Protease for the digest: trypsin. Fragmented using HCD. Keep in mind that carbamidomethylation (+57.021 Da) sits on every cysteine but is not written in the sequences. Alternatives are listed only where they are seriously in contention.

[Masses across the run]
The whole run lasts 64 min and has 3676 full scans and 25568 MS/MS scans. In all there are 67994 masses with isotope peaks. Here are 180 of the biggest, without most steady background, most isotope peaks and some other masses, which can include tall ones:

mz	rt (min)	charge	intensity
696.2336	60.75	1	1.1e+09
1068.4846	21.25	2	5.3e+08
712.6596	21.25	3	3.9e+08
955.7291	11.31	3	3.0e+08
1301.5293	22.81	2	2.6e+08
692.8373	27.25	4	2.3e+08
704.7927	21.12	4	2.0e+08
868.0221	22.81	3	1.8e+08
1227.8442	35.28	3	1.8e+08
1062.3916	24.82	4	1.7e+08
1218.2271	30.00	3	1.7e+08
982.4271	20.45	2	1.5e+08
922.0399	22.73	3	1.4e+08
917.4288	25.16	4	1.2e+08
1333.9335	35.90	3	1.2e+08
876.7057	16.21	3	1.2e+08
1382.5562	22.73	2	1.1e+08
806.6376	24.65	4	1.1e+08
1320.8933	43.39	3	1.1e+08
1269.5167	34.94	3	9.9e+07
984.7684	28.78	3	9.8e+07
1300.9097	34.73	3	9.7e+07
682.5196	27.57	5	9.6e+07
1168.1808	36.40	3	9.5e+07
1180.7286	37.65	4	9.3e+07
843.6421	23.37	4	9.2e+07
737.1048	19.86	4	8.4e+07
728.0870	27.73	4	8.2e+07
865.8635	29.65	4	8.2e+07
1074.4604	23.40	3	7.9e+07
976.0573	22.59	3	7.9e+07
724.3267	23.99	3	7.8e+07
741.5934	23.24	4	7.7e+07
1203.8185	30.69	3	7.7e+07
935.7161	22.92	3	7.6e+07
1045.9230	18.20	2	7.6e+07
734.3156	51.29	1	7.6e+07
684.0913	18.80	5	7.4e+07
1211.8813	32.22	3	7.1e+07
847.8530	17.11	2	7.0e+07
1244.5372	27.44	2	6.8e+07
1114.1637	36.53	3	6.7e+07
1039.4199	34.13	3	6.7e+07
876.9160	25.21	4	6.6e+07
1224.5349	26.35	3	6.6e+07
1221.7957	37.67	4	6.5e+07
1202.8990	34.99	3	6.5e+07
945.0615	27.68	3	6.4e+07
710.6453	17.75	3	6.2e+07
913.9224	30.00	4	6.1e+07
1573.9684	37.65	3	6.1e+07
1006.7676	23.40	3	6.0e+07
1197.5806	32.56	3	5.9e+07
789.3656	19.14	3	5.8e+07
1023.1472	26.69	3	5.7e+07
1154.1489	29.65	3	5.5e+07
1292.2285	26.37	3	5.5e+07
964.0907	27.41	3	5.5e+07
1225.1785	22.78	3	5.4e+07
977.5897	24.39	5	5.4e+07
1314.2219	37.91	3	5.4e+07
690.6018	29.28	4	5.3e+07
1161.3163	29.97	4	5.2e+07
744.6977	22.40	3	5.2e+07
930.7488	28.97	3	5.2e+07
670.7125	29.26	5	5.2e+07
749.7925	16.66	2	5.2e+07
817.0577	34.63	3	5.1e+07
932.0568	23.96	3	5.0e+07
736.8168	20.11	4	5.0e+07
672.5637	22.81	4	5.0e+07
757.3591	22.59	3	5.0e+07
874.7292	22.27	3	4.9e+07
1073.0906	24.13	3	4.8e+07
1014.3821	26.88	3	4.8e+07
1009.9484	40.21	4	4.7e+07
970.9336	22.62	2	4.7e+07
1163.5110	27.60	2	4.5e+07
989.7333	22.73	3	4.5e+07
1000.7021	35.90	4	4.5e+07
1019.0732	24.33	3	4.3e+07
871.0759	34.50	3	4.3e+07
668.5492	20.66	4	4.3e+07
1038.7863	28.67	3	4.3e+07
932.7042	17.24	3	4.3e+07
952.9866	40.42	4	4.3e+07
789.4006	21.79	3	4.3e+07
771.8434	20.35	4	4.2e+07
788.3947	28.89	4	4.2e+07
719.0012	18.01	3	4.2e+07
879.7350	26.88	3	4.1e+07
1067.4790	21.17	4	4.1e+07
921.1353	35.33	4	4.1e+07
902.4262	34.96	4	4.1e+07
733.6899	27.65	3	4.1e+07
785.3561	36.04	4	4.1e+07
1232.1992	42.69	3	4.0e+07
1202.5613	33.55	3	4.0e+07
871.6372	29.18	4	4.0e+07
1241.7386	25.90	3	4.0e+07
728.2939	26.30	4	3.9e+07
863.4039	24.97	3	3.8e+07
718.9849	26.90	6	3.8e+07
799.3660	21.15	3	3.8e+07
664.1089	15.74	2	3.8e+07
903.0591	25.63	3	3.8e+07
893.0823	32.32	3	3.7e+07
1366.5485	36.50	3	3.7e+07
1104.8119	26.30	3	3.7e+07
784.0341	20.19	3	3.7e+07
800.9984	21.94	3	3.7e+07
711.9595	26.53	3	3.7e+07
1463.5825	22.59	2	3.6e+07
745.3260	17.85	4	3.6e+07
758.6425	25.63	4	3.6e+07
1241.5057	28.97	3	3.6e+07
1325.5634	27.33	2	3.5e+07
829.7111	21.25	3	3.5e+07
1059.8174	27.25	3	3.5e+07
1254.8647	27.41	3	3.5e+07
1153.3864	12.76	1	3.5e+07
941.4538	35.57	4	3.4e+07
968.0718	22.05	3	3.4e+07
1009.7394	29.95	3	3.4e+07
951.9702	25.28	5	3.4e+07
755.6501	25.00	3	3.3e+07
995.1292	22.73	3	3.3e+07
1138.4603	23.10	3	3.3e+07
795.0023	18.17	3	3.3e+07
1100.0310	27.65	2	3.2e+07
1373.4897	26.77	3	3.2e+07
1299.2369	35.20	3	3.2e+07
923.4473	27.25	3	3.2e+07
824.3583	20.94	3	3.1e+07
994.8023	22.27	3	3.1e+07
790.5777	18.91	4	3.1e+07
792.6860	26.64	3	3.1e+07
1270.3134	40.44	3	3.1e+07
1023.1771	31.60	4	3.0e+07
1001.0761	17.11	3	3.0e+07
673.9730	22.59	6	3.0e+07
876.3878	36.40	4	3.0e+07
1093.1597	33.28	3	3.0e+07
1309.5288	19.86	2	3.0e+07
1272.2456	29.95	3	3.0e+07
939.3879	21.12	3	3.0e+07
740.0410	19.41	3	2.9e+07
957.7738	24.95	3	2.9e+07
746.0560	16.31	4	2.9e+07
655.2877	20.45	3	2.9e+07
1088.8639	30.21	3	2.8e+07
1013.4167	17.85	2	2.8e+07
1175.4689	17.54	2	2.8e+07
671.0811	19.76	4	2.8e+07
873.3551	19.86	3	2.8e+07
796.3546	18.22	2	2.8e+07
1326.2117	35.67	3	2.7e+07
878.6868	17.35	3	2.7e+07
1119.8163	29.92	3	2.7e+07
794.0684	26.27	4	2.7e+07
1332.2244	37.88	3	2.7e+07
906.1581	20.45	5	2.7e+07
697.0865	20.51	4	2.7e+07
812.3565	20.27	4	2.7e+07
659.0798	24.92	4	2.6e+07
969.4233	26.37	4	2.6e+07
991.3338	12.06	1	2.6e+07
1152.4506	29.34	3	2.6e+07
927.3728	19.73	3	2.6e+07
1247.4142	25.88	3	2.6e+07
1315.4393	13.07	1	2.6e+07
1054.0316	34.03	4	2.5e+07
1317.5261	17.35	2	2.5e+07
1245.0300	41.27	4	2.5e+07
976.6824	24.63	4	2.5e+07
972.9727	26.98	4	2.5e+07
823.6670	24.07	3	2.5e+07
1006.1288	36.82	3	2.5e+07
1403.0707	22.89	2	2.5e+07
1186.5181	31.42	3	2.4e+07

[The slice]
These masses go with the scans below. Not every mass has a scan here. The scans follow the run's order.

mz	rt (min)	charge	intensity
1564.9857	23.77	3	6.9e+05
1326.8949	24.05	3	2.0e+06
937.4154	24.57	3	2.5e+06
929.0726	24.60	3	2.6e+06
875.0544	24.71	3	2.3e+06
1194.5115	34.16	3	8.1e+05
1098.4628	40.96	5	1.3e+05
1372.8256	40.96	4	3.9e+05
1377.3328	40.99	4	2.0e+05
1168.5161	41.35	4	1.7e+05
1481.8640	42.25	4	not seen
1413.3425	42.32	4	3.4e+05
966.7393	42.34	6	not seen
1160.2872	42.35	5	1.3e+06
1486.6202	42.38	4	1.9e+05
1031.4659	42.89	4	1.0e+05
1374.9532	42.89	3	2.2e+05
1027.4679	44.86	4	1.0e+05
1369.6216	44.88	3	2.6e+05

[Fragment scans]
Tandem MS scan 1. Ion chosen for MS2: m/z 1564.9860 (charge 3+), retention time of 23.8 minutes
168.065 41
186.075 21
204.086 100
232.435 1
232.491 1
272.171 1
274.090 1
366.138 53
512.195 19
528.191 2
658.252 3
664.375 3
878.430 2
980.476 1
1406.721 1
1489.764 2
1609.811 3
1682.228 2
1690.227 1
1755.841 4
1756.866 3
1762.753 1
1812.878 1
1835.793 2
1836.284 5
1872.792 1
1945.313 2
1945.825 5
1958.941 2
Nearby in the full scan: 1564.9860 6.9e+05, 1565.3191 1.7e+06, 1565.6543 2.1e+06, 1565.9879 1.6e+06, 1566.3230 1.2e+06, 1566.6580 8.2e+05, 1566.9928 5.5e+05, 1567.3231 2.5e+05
Peak assignments: nothing assigned
Likeliest peptide: no confident match

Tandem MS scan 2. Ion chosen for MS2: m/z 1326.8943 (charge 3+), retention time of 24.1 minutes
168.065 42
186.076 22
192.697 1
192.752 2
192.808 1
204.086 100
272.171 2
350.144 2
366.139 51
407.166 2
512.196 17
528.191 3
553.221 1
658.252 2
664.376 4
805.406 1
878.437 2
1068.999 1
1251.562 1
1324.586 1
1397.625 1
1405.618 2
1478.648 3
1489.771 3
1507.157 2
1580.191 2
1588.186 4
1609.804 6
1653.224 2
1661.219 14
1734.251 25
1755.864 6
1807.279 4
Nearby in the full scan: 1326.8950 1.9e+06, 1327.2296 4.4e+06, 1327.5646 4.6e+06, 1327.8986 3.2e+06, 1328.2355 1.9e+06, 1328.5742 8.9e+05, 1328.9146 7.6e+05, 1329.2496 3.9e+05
Peak assignments: nothing assigned
Likeliest peptide: no reliable match

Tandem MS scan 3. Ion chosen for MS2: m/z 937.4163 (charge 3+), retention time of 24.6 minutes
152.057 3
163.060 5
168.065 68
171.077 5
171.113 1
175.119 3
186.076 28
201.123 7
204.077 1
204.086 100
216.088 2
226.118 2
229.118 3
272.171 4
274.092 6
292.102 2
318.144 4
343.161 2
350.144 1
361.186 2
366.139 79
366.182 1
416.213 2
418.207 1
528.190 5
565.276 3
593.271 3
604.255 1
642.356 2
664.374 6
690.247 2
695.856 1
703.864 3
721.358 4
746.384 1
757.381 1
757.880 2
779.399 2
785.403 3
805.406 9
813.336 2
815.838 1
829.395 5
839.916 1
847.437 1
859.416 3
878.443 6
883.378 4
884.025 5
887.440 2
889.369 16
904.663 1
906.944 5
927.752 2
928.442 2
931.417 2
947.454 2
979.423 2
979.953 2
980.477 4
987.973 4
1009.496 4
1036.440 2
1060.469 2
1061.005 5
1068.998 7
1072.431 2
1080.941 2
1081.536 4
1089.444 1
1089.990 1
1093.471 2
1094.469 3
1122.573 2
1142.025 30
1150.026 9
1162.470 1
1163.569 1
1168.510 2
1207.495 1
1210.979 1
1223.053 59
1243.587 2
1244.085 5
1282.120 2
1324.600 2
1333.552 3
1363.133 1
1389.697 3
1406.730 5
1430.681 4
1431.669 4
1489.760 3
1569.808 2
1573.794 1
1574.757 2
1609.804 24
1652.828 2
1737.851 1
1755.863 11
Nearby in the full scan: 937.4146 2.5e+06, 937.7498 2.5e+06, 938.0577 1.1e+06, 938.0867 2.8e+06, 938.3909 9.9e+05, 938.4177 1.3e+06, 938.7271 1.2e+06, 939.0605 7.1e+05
Peak assignments: 204.086 HexNAc oxonium, 366.139 HexHexNAc oxonium, 168.065 HexNAc-2H2O oxonium, 186.076 HexNAc-H2O oxonium, 1609.804 Y1, 1755.863 Y1+Fuc, 805.406 Y1^2+, 1150.026 Y5^2+, 1068.998 Y4^2+, 664.374 y5, 878.443 Y1+Fuc^2+, 528.190 Hex2HexNAc oxonium, 906.944 Y2^2+, 1406.730 Y0, 987.973 Y3^2+, 272.171 y2, 1009.496 y8, 175.119 y1, 703.864 Y0^2+, 1122.573 y9, 779.399 y6, 171.113 b2
Likeliest peptide: GLNLTEDTYKPR carrying about 1404 Da of N-glycan of unsettled composition, probability 0.90

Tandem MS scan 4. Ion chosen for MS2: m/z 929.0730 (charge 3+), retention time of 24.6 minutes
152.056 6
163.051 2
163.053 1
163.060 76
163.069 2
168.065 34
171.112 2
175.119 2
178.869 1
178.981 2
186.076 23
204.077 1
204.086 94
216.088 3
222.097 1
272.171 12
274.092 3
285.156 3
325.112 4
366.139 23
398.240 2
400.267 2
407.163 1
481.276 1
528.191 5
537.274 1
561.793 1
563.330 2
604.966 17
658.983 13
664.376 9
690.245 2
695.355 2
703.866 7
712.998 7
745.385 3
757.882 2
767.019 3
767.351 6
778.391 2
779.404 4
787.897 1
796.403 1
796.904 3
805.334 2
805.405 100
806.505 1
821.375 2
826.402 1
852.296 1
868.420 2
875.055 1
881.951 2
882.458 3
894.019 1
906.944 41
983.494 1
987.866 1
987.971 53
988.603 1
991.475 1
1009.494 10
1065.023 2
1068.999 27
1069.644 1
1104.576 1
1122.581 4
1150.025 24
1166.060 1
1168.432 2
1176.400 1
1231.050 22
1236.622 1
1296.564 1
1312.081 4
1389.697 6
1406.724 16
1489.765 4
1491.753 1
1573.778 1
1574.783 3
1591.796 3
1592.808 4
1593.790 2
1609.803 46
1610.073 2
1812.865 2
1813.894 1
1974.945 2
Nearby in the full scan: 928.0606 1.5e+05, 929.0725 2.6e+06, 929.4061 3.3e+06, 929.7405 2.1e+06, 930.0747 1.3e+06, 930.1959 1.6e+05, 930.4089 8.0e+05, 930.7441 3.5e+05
Peak assignments: 805.405 Y1^2+, 204.086 HexNAc oxonium, 987.971 Y3^2+, 1609.803 Y1, 906.944 Y2^2+, 168.065 HexNAc-2H2O oxonium, 1068.999 Y4^2+, 1150.025 Y5^2+, 186.076 HexNAc-H2O oxonium, 366.139 HexHexNAc oxonium, 604.966 Y2^3+, 1406.724 Y0, 658.983 Y3^3+, 272.171 y2, 1009.494 y8, 664.376 y5, 712.998 Y4^3+, 703.866 Y0^2+, 767.351 Y5^3+ isotope, 528.191 Hex2HexNAc oxonium, 779.404 y6, 1122.581 y9, 767.019 Y5^3+, 285.156 b3, 175.119 y1, 400.267 y3, 398.240 b4, 1974.945 Y3, 171.112 b2, 563.330 y4, 1236.622 y10, 991.475 y8-18, 561.793 y9^2+, 537.274 Y1^3+, 1104.576 y9-18, 826.402 b8-18, 481.276 b5-18
Likeliest peptide: GLN[Glycan:HexNAc2Hex6]LTEDTYKPR, probability 0.90

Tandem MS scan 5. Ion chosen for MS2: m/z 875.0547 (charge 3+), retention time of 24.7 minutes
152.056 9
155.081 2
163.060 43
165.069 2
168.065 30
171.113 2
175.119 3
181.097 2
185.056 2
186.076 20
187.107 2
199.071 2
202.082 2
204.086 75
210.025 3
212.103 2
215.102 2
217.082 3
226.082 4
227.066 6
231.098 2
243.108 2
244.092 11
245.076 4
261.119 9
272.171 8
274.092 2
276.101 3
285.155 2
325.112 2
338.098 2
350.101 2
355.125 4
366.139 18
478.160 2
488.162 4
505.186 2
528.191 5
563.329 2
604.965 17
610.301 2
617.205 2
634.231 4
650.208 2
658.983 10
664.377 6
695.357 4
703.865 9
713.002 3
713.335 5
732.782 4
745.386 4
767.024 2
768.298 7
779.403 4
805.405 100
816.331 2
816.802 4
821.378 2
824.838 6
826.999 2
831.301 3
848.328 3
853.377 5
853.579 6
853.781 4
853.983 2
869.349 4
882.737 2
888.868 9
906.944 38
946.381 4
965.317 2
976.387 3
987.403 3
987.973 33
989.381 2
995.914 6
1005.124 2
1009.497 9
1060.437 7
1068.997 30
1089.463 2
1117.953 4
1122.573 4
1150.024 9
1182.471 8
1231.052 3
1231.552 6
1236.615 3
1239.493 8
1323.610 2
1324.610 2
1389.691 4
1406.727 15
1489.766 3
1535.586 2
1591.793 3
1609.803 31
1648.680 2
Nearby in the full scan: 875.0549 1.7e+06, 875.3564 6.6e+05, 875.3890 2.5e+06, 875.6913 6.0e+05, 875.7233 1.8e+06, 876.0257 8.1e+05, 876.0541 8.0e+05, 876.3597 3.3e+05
Peak assignments: 805.405 Y1^2+, 204.086 HexNAc oxonium, 906.944 Y2^2+, 987.973 Y3^2+, 1609.803 Y1, 168.065 HexNAc-2H2O oxonium, 1068.997 Y4^2+, 186.076 HexNAc-H2O oxonium, 366.139 HexHexNAc oxonium, 604.965 Y2^3+, 1406.727 Y0, 658.983 Y3^3+, 1150.024 Y5^2+, 703.865 Y0^2+, 1009.497 y8, 272.171 y2, 227.066 int. ED-18, 664.377 y5, 713.335 Y4^3+ isotope, 528.191 Hex2HexNAc oxonium, 245.076 int. ED, 779.403 y6, 1122.573 y9, 713.002 Y4^3+, 175.119 y1, 1236.615 y10, 217.082 int. DT, 199.071 int. DT-18, 171.113 b2, 285.155 b3, 610.301 y10-17^2+, 231.098 int. TE, 563.329 y4, 767.024 Y5^3+
Likeliest peptide: GLN[Glycan:HexNAc2Hex5]LTEDTYKPR, probability 0.90

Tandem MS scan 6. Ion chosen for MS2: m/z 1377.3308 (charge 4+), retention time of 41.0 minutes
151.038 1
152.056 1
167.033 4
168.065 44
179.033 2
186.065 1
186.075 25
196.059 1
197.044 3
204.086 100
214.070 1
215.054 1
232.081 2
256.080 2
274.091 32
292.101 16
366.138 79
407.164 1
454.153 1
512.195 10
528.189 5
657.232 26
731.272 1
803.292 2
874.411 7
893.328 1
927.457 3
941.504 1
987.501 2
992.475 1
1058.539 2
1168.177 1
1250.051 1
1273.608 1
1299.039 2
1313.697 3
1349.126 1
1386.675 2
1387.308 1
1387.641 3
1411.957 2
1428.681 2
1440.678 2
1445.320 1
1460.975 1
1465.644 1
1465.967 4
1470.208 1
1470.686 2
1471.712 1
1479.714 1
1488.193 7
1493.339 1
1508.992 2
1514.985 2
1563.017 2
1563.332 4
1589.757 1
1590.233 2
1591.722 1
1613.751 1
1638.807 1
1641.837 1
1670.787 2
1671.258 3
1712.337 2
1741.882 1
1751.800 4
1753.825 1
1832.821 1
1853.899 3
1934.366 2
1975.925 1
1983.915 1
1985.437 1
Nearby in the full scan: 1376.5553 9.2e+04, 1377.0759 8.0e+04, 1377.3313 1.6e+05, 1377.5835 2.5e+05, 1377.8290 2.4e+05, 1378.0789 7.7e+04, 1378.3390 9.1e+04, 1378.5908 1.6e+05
Peak assignments: 204.086 HexNAc oxonium, 366.138 HexHexNAc oxonium, 168.065 HexNAc-2H2O oxonium, 274.091 NeuAc-H2O oxonium, 657.232 HexHexNAcNeuAc oxonium, 186.075 HexNAc-H2O oxonium, 292.101 NeuAc oxonium, 512.195 HexHexNAcFuc oxonium, 874.411 y8, 1488.193 Y1^2+, 528.189 Hex2HexNAc oxonium, 1751.800 Y4^2+, 1853.899 y18, 927.457 y18^2+, 1313.697 y13, 1058.539 y10, 1386.675 Y0^2+, 987.501 y9, 1589.757 Y2^2+, 992.475 Y1^3+, 1641.837 y16, 1832.821 Y5^2+
Likeliest peptide: NISDGFDGIPDNVDAALALPAHSYSGR, glycosylated (about 2733 Da of glycan, composition uncertain), taking the precursor as the M+1 isotope peak, probability 0.90

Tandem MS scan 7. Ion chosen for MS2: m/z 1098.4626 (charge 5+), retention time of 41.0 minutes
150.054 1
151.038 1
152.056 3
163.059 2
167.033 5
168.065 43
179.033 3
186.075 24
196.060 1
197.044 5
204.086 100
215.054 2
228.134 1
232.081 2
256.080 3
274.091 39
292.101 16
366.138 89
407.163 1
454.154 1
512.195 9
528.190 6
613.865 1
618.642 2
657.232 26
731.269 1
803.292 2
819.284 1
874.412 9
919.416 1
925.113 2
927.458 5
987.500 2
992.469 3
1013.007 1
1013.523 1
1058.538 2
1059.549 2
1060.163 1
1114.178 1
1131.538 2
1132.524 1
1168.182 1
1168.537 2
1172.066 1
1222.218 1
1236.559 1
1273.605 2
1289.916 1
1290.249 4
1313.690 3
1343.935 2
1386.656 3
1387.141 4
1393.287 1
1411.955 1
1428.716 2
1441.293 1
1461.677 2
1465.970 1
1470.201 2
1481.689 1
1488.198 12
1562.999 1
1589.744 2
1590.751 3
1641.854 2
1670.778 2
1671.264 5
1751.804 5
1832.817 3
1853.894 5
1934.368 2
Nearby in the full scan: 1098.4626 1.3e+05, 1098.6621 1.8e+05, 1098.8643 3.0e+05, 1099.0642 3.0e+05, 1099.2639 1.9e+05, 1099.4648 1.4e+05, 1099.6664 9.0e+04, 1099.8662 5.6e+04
Peak assignments: 204.086 HexNAc oxonium, 366.138 HexHexNAc oxonium, 168.065 HexNAc-2H2O oxonium, 274.091 NeuAc-H2O oxonium, 657.232 HexHexNAcNeuAc oxonium, 186.075 HexNAc-H2O oxonium, 292.101 NeuAc oxonium, 1488.198 Y1^2+, 874.412 y8, 512.195 HexHexNAcFuc oxonium, 528.190 Hex2HexNAc oxonium, 927.458 y18^2+, 1853.894 y18, 1751.804 Y4^2+, 1386.656 Y0^2+, 1313.690 y13, 1832.817 Y5^2+, 992.469 Y1^3+, 987.500 y9, 1589.744 Y2^2+, 618.642 y18^3+, 1428.716 y14, 1058.538 y10, 1670.778 Y3^2+, 919.416 b9, 1114.178 Y3^3+, 228.134 b2, 1060.163 Y2^3+, 1172.066 y23^2+, 1168.182 Y4^3+, 1222.218 Y5^3+
Likeliest peptide: N[Glycan:HexNAc5Hex6Fuc1NeuAc2]ISDGFDGIPDNVDAALALPAHSYSGR, probability 0.90

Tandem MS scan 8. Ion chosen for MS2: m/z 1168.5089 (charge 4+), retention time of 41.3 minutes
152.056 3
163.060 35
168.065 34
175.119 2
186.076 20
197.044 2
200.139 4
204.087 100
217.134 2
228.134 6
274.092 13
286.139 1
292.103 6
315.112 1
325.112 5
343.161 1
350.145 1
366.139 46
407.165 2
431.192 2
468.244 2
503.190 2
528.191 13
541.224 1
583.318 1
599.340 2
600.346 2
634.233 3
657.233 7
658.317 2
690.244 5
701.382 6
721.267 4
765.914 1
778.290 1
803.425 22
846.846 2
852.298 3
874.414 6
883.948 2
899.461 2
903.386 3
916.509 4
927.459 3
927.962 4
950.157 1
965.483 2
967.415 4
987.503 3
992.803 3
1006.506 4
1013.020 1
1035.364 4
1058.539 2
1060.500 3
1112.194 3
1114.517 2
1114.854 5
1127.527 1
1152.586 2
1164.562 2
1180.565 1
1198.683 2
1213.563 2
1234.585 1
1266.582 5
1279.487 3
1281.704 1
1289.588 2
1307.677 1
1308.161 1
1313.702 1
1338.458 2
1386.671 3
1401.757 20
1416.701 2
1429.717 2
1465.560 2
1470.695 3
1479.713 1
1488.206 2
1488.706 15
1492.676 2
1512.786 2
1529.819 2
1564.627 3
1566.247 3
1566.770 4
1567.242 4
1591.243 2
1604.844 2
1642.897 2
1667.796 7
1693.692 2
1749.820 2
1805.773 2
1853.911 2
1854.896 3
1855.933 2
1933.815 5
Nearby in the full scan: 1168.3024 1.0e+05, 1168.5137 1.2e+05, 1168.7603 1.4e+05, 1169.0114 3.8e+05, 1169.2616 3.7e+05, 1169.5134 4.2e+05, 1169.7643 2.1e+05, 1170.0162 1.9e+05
Peak assignments: 204.087 HexNAc oxonium, 366.139 HexHexNAc oxonium, 168.065 HexNAc-2H2O oxonium, 186.076 HexNAc-H2O oxonium, 528.191 Hex2HexNAc oxonium, 874.414 y8, 228.134 b2, 927.962 y18^2+ isotope, 200.139 a2, 1386.671 Y0^2+, 927.459 y18^2+, 987.503 y9, 175.119 y1, 1488.206 Y1^2+, 1058.539 y10, 1853.911 y18, 1313.702 y13, 541.224 int. PDNVD, 286.139 int. DGI
Likeliest peptide: NISDGFDGIPDNVDAALALPAHSYSGR plus an N-glycan near 1899 Da; its composition is open, probability 0.90

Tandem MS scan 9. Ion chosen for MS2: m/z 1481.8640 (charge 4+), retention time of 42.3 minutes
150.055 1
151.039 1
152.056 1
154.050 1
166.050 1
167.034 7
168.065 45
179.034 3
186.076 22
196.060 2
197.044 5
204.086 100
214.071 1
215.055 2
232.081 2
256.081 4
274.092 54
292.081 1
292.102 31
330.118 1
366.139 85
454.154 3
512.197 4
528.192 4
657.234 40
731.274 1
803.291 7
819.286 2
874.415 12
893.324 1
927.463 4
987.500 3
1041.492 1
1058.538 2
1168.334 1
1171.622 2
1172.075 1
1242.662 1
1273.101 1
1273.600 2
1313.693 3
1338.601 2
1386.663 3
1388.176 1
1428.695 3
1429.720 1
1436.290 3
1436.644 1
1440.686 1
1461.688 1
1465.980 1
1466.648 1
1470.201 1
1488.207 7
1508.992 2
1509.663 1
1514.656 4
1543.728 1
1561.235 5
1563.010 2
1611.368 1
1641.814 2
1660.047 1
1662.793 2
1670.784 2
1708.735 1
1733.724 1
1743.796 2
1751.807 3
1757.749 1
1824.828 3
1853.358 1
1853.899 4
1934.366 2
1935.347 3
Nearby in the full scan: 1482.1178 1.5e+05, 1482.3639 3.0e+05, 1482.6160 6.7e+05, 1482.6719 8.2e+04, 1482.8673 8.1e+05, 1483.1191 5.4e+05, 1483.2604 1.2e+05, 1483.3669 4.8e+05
Peak assignments: 204.086 HexNAc oxonium, 366.139 HexHexNAc oxonium, 274.092 NeuAc-H2O oxonium, 168.065 HexNAc-2H2O oxonium, 657.234 HexHexNAcNeuAc oxonium, 292.102 NeuAc oxonium, 186.076 HexNAc-H2O oxonium, 874.415 y8, 1488.207 Y1^2+, 528.192 Hex2HexNAc oxonium, 1853.899 y18, 927.463 y18^2+, 1313.693 y13, 987.500 y9, 1386.663 Y0^2+, 1751.807 Y4^2+, 1058.538 y10, 1641.814 y16, 1273.600 y25^2+ isotope, 1670.784 Y3^2+, 1171.622 y11, 1172.075 y23^2+, 1273.101 y25^2+, 1242.662 y12
Likeliest peptide: NISDGFDGIPDNVDAALALPAHSYSGR, glycosylated (about 3152 Da of glycan, composition uncertain), probability 0.90

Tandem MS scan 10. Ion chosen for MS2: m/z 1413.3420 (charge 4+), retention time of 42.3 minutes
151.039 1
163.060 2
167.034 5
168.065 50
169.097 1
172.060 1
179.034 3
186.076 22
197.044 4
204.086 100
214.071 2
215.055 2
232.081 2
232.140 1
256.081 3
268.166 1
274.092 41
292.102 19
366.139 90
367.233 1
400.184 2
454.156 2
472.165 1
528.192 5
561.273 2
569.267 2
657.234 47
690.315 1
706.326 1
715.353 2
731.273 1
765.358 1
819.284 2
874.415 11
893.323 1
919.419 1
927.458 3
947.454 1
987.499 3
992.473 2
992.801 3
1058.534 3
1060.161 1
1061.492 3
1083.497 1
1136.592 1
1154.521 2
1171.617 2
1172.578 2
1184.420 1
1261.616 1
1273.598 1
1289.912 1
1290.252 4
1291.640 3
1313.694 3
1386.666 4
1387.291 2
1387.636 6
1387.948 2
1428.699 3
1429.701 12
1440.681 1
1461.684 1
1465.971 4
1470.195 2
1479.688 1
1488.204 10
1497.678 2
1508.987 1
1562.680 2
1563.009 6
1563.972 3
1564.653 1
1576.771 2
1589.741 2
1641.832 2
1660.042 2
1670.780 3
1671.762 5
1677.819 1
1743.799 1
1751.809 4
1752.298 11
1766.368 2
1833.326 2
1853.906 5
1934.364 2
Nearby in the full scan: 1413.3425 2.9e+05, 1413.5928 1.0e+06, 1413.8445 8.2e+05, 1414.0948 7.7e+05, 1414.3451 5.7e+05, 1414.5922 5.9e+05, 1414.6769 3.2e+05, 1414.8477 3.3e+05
Peak assignments: 204.086 HexNAc oxonium, 366.139 HexHexNAc oxonium, 168.065 HexNAc-2H2O oxonium, 657.234 HexHexNAcNeuAc oxonium, 274.092 NeuAc-H2O oxonium, 186.076 HexNAc-H2O oxonium, 292.102 NeuAc oxonium, 874.415 y8, 1488.204 Y1^2+, 528.192 Hex2HexNAc oxonium, 1853.906 y18, 1386.666 Y0^2+, 992.801 Y1^3+ isotope, 1670.780 Y3^2+, 987.499 y9, 1313.694 y13, 927.458 y18^2+, 1058.534 y10, 1589.741 Y2^2+, 1171.617 y11, 569.267 y5, 400.184 int. NVDA, 992.473 Y1^3+, 1641.832 y16, 232.140 y2, 169.097 int. PA, 1060.161 Y2^3+, 268.166 int. GIP, 919.419 b9, 706.326 y6
Likeliest peptide: NISDGFDGIPDNVDAALALPAHSYSGR, glycosylated (about 2878 Da of glycan, composition uncertain), probability 0.90

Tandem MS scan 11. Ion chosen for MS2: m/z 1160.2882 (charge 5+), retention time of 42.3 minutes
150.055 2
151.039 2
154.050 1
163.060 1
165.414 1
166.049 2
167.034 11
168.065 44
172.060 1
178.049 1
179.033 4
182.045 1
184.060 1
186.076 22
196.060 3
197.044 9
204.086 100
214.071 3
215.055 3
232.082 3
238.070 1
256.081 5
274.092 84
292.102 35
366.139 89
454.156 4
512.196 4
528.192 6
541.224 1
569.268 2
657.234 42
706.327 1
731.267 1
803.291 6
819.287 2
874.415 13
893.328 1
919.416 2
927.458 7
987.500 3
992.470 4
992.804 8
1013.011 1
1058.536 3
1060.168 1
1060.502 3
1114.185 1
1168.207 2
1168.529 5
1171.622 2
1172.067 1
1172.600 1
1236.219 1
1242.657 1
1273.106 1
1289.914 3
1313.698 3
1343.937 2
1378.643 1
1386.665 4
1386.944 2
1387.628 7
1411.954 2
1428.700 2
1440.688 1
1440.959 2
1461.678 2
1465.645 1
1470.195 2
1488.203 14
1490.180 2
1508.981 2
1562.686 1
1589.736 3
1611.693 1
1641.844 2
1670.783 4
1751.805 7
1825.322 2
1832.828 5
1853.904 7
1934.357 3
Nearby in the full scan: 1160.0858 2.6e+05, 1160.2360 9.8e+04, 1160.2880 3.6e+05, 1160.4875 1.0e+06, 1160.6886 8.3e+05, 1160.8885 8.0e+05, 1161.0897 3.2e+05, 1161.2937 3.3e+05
Peak assignments: 204.086 HexNAc oxonium, 366.139 HexHexNAc oxonium, 274.092 NeuAc-H2O oxonium, 168.065 HexNAc-2H2O oxonium, 657.234 HexHexNAcNeuAc oxonium, 292.102 NeuAc oxonium, 186.076 HexNAc-H2O oxonium, 1488.203 Y1^2+, 874.415 y8, 992.804 Y1^3+ isotope, 1751.805 Y4^2+, 927.458 y18^2+, 1853.904 y18, 528.192 Hex2HexNAc oxonium, 1832.828 Y5^2+, 1386.665 Y0^2+, 992.470 Y1^3+, 512.196 HexHexNAcFuc oxonium, 1670.783 Y3^2+, 1589.736 Y2^2+, 1058.536 y10, 1313.698 y13, 987.500 y9, 1060.502 Y2^3+ isotope, 919.416 b9, 1168.207 Y4^3+, 1641.844 y16, 1171.622 y11, 569.268 y5, 1273.106 y25^2+, 1172.067 y23^2+, 1060.168 Y2^3+, 1114.185 Y3^3+, 1242.657 y12, 541.224 int. PDNVD, 706.327 y6
Likeliest peptide: NISDGFDGIPDNVDAALALPAHSYSGR with an N-glycan of about 3024 Da, composition not settled, taking the precursor as the M+1 isotope peak, probability 0.90

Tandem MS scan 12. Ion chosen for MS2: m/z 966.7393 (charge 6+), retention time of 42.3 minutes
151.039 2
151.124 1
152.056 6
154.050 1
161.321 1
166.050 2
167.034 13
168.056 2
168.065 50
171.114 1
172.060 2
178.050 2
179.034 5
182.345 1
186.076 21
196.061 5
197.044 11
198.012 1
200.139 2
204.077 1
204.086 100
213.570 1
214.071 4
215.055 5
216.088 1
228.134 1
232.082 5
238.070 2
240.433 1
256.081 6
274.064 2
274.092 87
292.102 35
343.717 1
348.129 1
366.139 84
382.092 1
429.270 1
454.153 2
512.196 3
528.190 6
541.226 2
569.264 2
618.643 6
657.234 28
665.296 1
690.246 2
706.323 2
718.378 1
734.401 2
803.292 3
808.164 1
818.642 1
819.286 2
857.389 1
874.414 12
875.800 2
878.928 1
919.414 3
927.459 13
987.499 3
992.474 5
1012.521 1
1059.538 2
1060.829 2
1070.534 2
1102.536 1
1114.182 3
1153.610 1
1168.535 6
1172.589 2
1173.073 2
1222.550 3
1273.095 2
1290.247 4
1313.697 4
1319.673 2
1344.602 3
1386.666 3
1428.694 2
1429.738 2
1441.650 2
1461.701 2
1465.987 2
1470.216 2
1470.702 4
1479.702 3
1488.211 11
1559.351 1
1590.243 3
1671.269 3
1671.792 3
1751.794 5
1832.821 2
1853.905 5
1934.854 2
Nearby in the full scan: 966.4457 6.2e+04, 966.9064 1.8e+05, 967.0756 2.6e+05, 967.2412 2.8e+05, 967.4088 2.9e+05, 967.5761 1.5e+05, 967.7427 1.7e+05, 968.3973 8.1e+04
Peak assignments: 204.086 HexNAc oxonium, 274.092 NeuAc-H2O oxonium, 366.139 HexHexNAc oxonium, 168.065 HexNAc-2H2O oxonium, 292.102 NeuAc oxonium, 657.234 HexHexNAcNeuAc oxonium, 186.076 HexNAc-H2O oxonium, 927.459 y18^2+, 874.414 y8, 1488.211 Y1^2+, 528.190 Hex2HexNAc oxonium, 618.643 y18^3+, 992.474 Y1^3+, 1751.794 Y4^2+, 1853.905 y18, 1313.697 y13, 1386.666 Y0^2+, 1114.182 Y3^3+, 919.414 b9, 987.499 y9, 1344.602 b13, 706.323 y6, 569.264 y5, 200.139 a2, 1832.821 Y5^2+, 1273.095 y25^2+, 541.226 int. PDNVD, 228.134 b2, 1012.521 y20^2+, 171.114 int. GI, 857.389 y8-17, 1102.536 b22^2+, 1153.610 y11-18, 878.928 y17^2+
Likeliest peptide: NISDGFDGIPDNVDAALALPAHSYSGR with an N-glycan of about 3023 Da, composition not settled, probability 0.90

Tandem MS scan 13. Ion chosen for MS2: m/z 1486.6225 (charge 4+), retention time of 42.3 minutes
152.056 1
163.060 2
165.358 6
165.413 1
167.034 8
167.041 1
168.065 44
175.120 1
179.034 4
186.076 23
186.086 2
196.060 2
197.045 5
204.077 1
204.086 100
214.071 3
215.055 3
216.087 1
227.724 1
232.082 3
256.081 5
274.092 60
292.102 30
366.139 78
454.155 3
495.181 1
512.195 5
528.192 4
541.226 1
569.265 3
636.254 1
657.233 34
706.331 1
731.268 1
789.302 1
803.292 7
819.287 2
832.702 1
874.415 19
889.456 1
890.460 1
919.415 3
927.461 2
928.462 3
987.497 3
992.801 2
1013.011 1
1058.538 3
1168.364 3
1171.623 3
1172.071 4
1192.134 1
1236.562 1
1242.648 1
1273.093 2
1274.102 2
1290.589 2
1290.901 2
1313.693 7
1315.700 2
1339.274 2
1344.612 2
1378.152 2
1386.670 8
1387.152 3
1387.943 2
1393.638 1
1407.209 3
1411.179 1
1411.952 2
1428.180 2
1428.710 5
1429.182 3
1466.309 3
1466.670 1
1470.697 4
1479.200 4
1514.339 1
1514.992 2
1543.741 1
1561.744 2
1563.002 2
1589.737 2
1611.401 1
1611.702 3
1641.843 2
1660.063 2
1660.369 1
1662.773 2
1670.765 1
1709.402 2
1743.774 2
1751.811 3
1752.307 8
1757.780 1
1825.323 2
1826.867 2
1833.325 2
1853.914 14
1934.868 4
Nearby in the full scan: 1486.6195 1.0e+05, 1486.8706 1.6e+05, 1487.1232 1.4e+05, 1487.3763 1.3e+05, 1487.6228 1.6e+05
Peak assignments: 204.086 HexNAc oxonium, 366.139 HexHexNAc oxonium, 274.092 NeuAc-H2O oxonium, 168.065 HexNAc-2H2O oxonium, 657.233 HexHexNAcNeuAc oxonium, 292.102 NeuAc oxonium, 186.076 HexNAc-H2O oxonium, 874.415 y8, 1853.914 y18, 1386.670 Y0^2+, 1752.307 Y4^2+ isotope, 1313.693 y13, 512.195 HexHexNAcFuc oxonium, 1428.710 y14, 1172.071 y23^2+, 528.192 Hex2HexNAc oxonium, 987.497 y9, 1751.811 Y4^2+, 1171.623 y11, 569.265 y5, 1058.538 y10, 919.415 b9, 927.461 y18^2+, 1589.737 Y2^2+, 1344.612 b13, 1641.843 y16, 1273.093 y25^2+, 1662.773 Y2+Fuc^2+, 1290.589 b26-18^2+, 789.302 b8-17, 541.226 int. PDNVD, 706.331 y6, 1242.648 y12, 1670.765 Y3^2+, 175.120 y1
Likeliest peptide: N[Glycan:HexNAc5Hex7Fuc1NeuAc3]ISDGFDGIPDNVDAALALPAHSYSGR picked at isotope +2, probability 0.90

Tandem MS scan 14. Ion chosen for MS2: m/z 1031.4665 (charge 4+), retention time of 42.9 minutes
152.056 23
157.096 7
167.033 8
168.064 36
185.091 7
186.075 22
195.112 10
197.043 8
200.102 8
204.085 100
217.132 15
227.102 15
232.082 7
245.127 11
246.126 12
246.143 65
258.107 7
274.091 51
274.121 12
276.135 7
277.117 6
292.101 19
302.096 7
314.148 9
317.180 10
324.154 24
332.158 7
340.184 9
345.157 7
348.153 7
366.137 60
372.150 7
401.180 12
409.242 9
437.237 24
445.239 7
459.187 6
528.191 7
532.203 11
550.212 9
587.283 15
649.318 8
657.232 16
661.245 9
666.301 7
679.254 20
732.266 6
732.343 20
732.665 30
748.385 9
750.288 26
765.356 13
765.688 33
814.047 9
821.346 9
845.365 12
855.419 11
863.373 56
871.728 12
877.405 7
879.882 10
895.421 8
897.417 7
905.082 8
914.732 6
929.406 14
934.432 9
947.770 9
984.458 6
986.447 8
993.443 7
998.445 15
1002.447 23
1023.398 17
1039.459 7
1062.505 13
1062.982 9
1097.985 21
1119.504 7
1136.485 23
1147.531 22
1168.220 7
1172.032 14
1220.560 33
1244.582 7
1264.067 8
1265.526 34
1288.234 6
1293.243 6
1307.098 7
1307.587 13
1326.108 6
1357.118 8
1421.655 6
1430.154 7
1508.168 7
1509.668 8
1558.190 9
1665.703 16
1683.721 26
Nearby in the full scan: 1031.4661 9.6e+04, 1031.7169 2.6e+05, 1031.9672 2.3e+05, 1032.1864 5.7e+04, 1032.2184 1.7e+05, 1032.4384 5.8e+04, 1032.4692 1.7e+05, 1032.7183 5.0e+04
Peak assignments: 246.143 y2, 863.373 b8, 1265.526 b11, 1220.560 y23^2+, 750.288 b7, 1683.721 b15, 437.237 int. PPEL, 324.154 int. PPE, 1136.485 b10, 1002.447 y19^2+, 679.254 b6, 1023.398 b9, 1665.703 b15-18, 587.283 int. PDVM[Oxidation]K, 1172.032 y22^2+, 1307.587 y25^2+, 845.365 b8-18, 532.203 b5-18, 317.180 y3, 340.184 int. IEP, 1558.190 b28-18^2+, 661.245 b6-18, 550.212 b5, 314.148 int. PFS-18, 1264.067 y24^2+, 649.318 int. PPELPD, 348.153 int. FEA, 345.157 int. ALC, 372.150 int. NEQ, 302.096 b3, 445.239 y4, 332.158 int. PFS, 993.443 y19-18^2+, 459.187 int. PDVM[Oxidation]
Likeliest peptide: ADDTFEALCIEPFSSPPELPDVM[Oxidation]KPQDSGSSANEQAVQ, probability 0.90

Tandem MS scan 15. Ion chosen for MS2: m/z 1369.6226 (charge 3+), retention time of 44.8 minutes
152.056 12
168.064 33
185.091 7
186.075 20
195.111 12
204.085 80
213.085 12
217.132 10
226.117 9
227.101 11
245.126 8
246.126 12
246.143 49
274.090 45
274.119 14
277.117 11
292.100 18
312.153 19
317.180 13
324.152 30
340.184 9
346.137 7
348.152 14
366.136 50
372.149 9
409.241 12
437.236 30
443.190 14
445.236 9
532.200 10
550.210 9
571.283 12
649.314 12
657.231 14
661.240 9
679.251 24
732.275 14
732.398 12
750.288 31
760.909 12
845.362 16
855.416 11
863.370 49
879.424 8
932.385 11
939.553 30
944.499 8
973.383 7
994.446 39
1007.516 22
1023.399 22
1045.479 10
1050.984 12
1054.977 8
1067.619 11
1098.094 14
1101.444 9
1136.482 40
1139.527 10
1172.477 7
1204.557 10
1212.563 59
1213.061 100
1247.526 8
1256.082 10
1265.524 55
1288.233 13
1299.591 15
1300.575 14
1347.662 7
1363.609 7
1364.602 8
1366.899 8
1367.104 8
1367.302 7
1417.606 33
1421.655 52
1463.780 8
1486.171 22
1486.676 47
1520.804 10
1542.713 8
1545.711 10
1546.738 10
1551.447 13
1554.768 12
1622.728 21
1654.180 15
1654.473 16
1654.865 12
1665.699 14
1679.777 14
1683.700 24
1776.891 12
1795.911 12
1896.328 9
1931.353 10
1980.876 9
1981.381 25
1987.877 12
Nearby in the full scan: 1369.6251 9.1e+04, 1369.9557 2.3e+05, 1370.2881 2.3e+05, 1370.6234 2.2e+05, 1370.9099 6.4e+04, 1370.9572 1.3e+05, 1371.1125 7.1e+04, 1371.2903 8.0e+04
Against scan 14, this peptide measures about 15.99 Da lighter. Shared peaks include that scan's b8, b9, b10, b11, b15, y2, y3 and y4. Shifted by that mass, divided by the ion's charge: that scan's y19^2+ to 994.446, y23^2+ to 1212.563, y24^2+ to 1256.082, y25^2+ to 1299.591.
Peak assignments: 1213.061 y23^2+ isotope, 1212.563 y23^2+, 1265.524 b11, 1421.655 y27^2+, 863.370 b8, 246.143 y2, 1486.676 y28^2+ isotope, 1136.482 b10, 994.446 y19^2+, 1417.606 y14, 750.288 b7, 324.152 int. PPE, 437.236 int. PPEL, 1981.381 b37^2+ isotope, 679.251 b6, 1683.700 b15, 1023.399 b9, 1486.171 y28^2+, 1622.728 y30^2+, 312.153 int. PDV, 845.362 b8-18, 1299.591 y25^2+, 732.275 b7-18, 1665.699 b15-18, 443.190 int. PDVM, 348.152 int. FEA, 317.180 y3, 1050.984 y20^2+, 1987.877 y19, 571.283 int. PDVMK, 649.314 int. PPELPD, 1256.082 y24^2+, 532.200 b5-18, 1545.711 y15, 1931.353 b36^2+, 550.210 b5, 372.149 int. NEQ, 340.184 int. IEP, 1980.876 b37^2+, 445.236 y4, 661.240 b6-18, 1364.602 y26-17^2+, 1542.713 y29^2+, 1363.609 precursor-18^3+, 346.137 int. DVM
Likeliest peptide: ADDTFEALCIEPFSSPPELPDVMKPQDSGSSANEQAVQ, probability 0.90

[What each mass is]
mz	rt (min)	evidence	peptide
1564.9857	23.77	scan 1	unassigned
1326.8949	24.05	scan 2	unassigned
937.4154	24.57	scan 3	GLNLTEDTYKPR plus an N-glycan near 1404 Da; its composition is open
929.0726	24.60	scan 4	GLN[Glycan:HexNAc2Hex6]LTEDTYKPR
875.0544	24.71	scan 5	GLN[Glycan:HexNAc2Hex5]LTEDTYKPR
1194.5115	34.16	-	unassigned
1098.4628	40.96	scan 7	N[Glycan:HexNAc5Hex6Fuc1NeuAc2]ISDGFDGIPDNVDAALALPAHSYSGR
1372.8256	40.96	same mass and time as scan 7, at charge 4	N[Glycan:HexNAc5Hex6Fuc1NeuAc2]ISDGFDGIPDNVDAALALPAHSYSGR
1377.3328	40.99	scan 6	NISDGFDGIPDNVDAALALPAHSYSGR plus an N-glycan near 2733 Da; its composition is open, taking the precursor as the M+1 isotope peak
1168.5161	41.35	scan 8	NISDGFDGIPDNVDAALALPAHSYSGR with an N-glycan of about 1899 Da, composition not settled
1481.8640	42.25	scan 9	NISDGFDGIPDNVDAALALPAHSYSGR plus an N-glycan near 3152 Da; its composition is open
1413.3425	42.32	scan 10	NISDGFDGIPDNVDAALALPAHSYSGR, glycosylated (about 2878 Da of glycan, composition uncertain)
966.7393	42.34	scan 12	NISDGFDGIPDNVDAALALPAHSYSGR plus an N-glycan near 3023 Da; its composition is open
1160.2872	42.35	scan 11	NISDGFDGIPDNVDAALALPAHSYSGR carrying about 3024 Da of N-glycan of unsettled composition, taking the precursor as the M+1 isotope peak
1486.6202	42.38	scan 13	N[Glycan:HexNAc5Hex7Fuc1NeuAc3]ISDGFDGIPDNVDAALALPAHSYSGR picked at isotope +2
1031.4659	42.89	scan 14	ADDTFEALCIEPFSSPPELPDVM[Oxidation]KPQDSGSSANEQAVQ
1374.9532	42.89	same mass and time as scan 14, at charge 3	ADDTFEALCIEPFSSPPELPDVM[Oxidation]KPQDSGSSANEQAVQ
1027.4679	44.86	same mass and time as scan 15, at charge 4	ADDTFEALCIEPFSSPPELPDVMKPQDSGSSANEQAVQ
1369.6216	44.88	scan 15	ADDTFEALCIEPFSSPPELPDVMKPQDSGSSANEQAVQ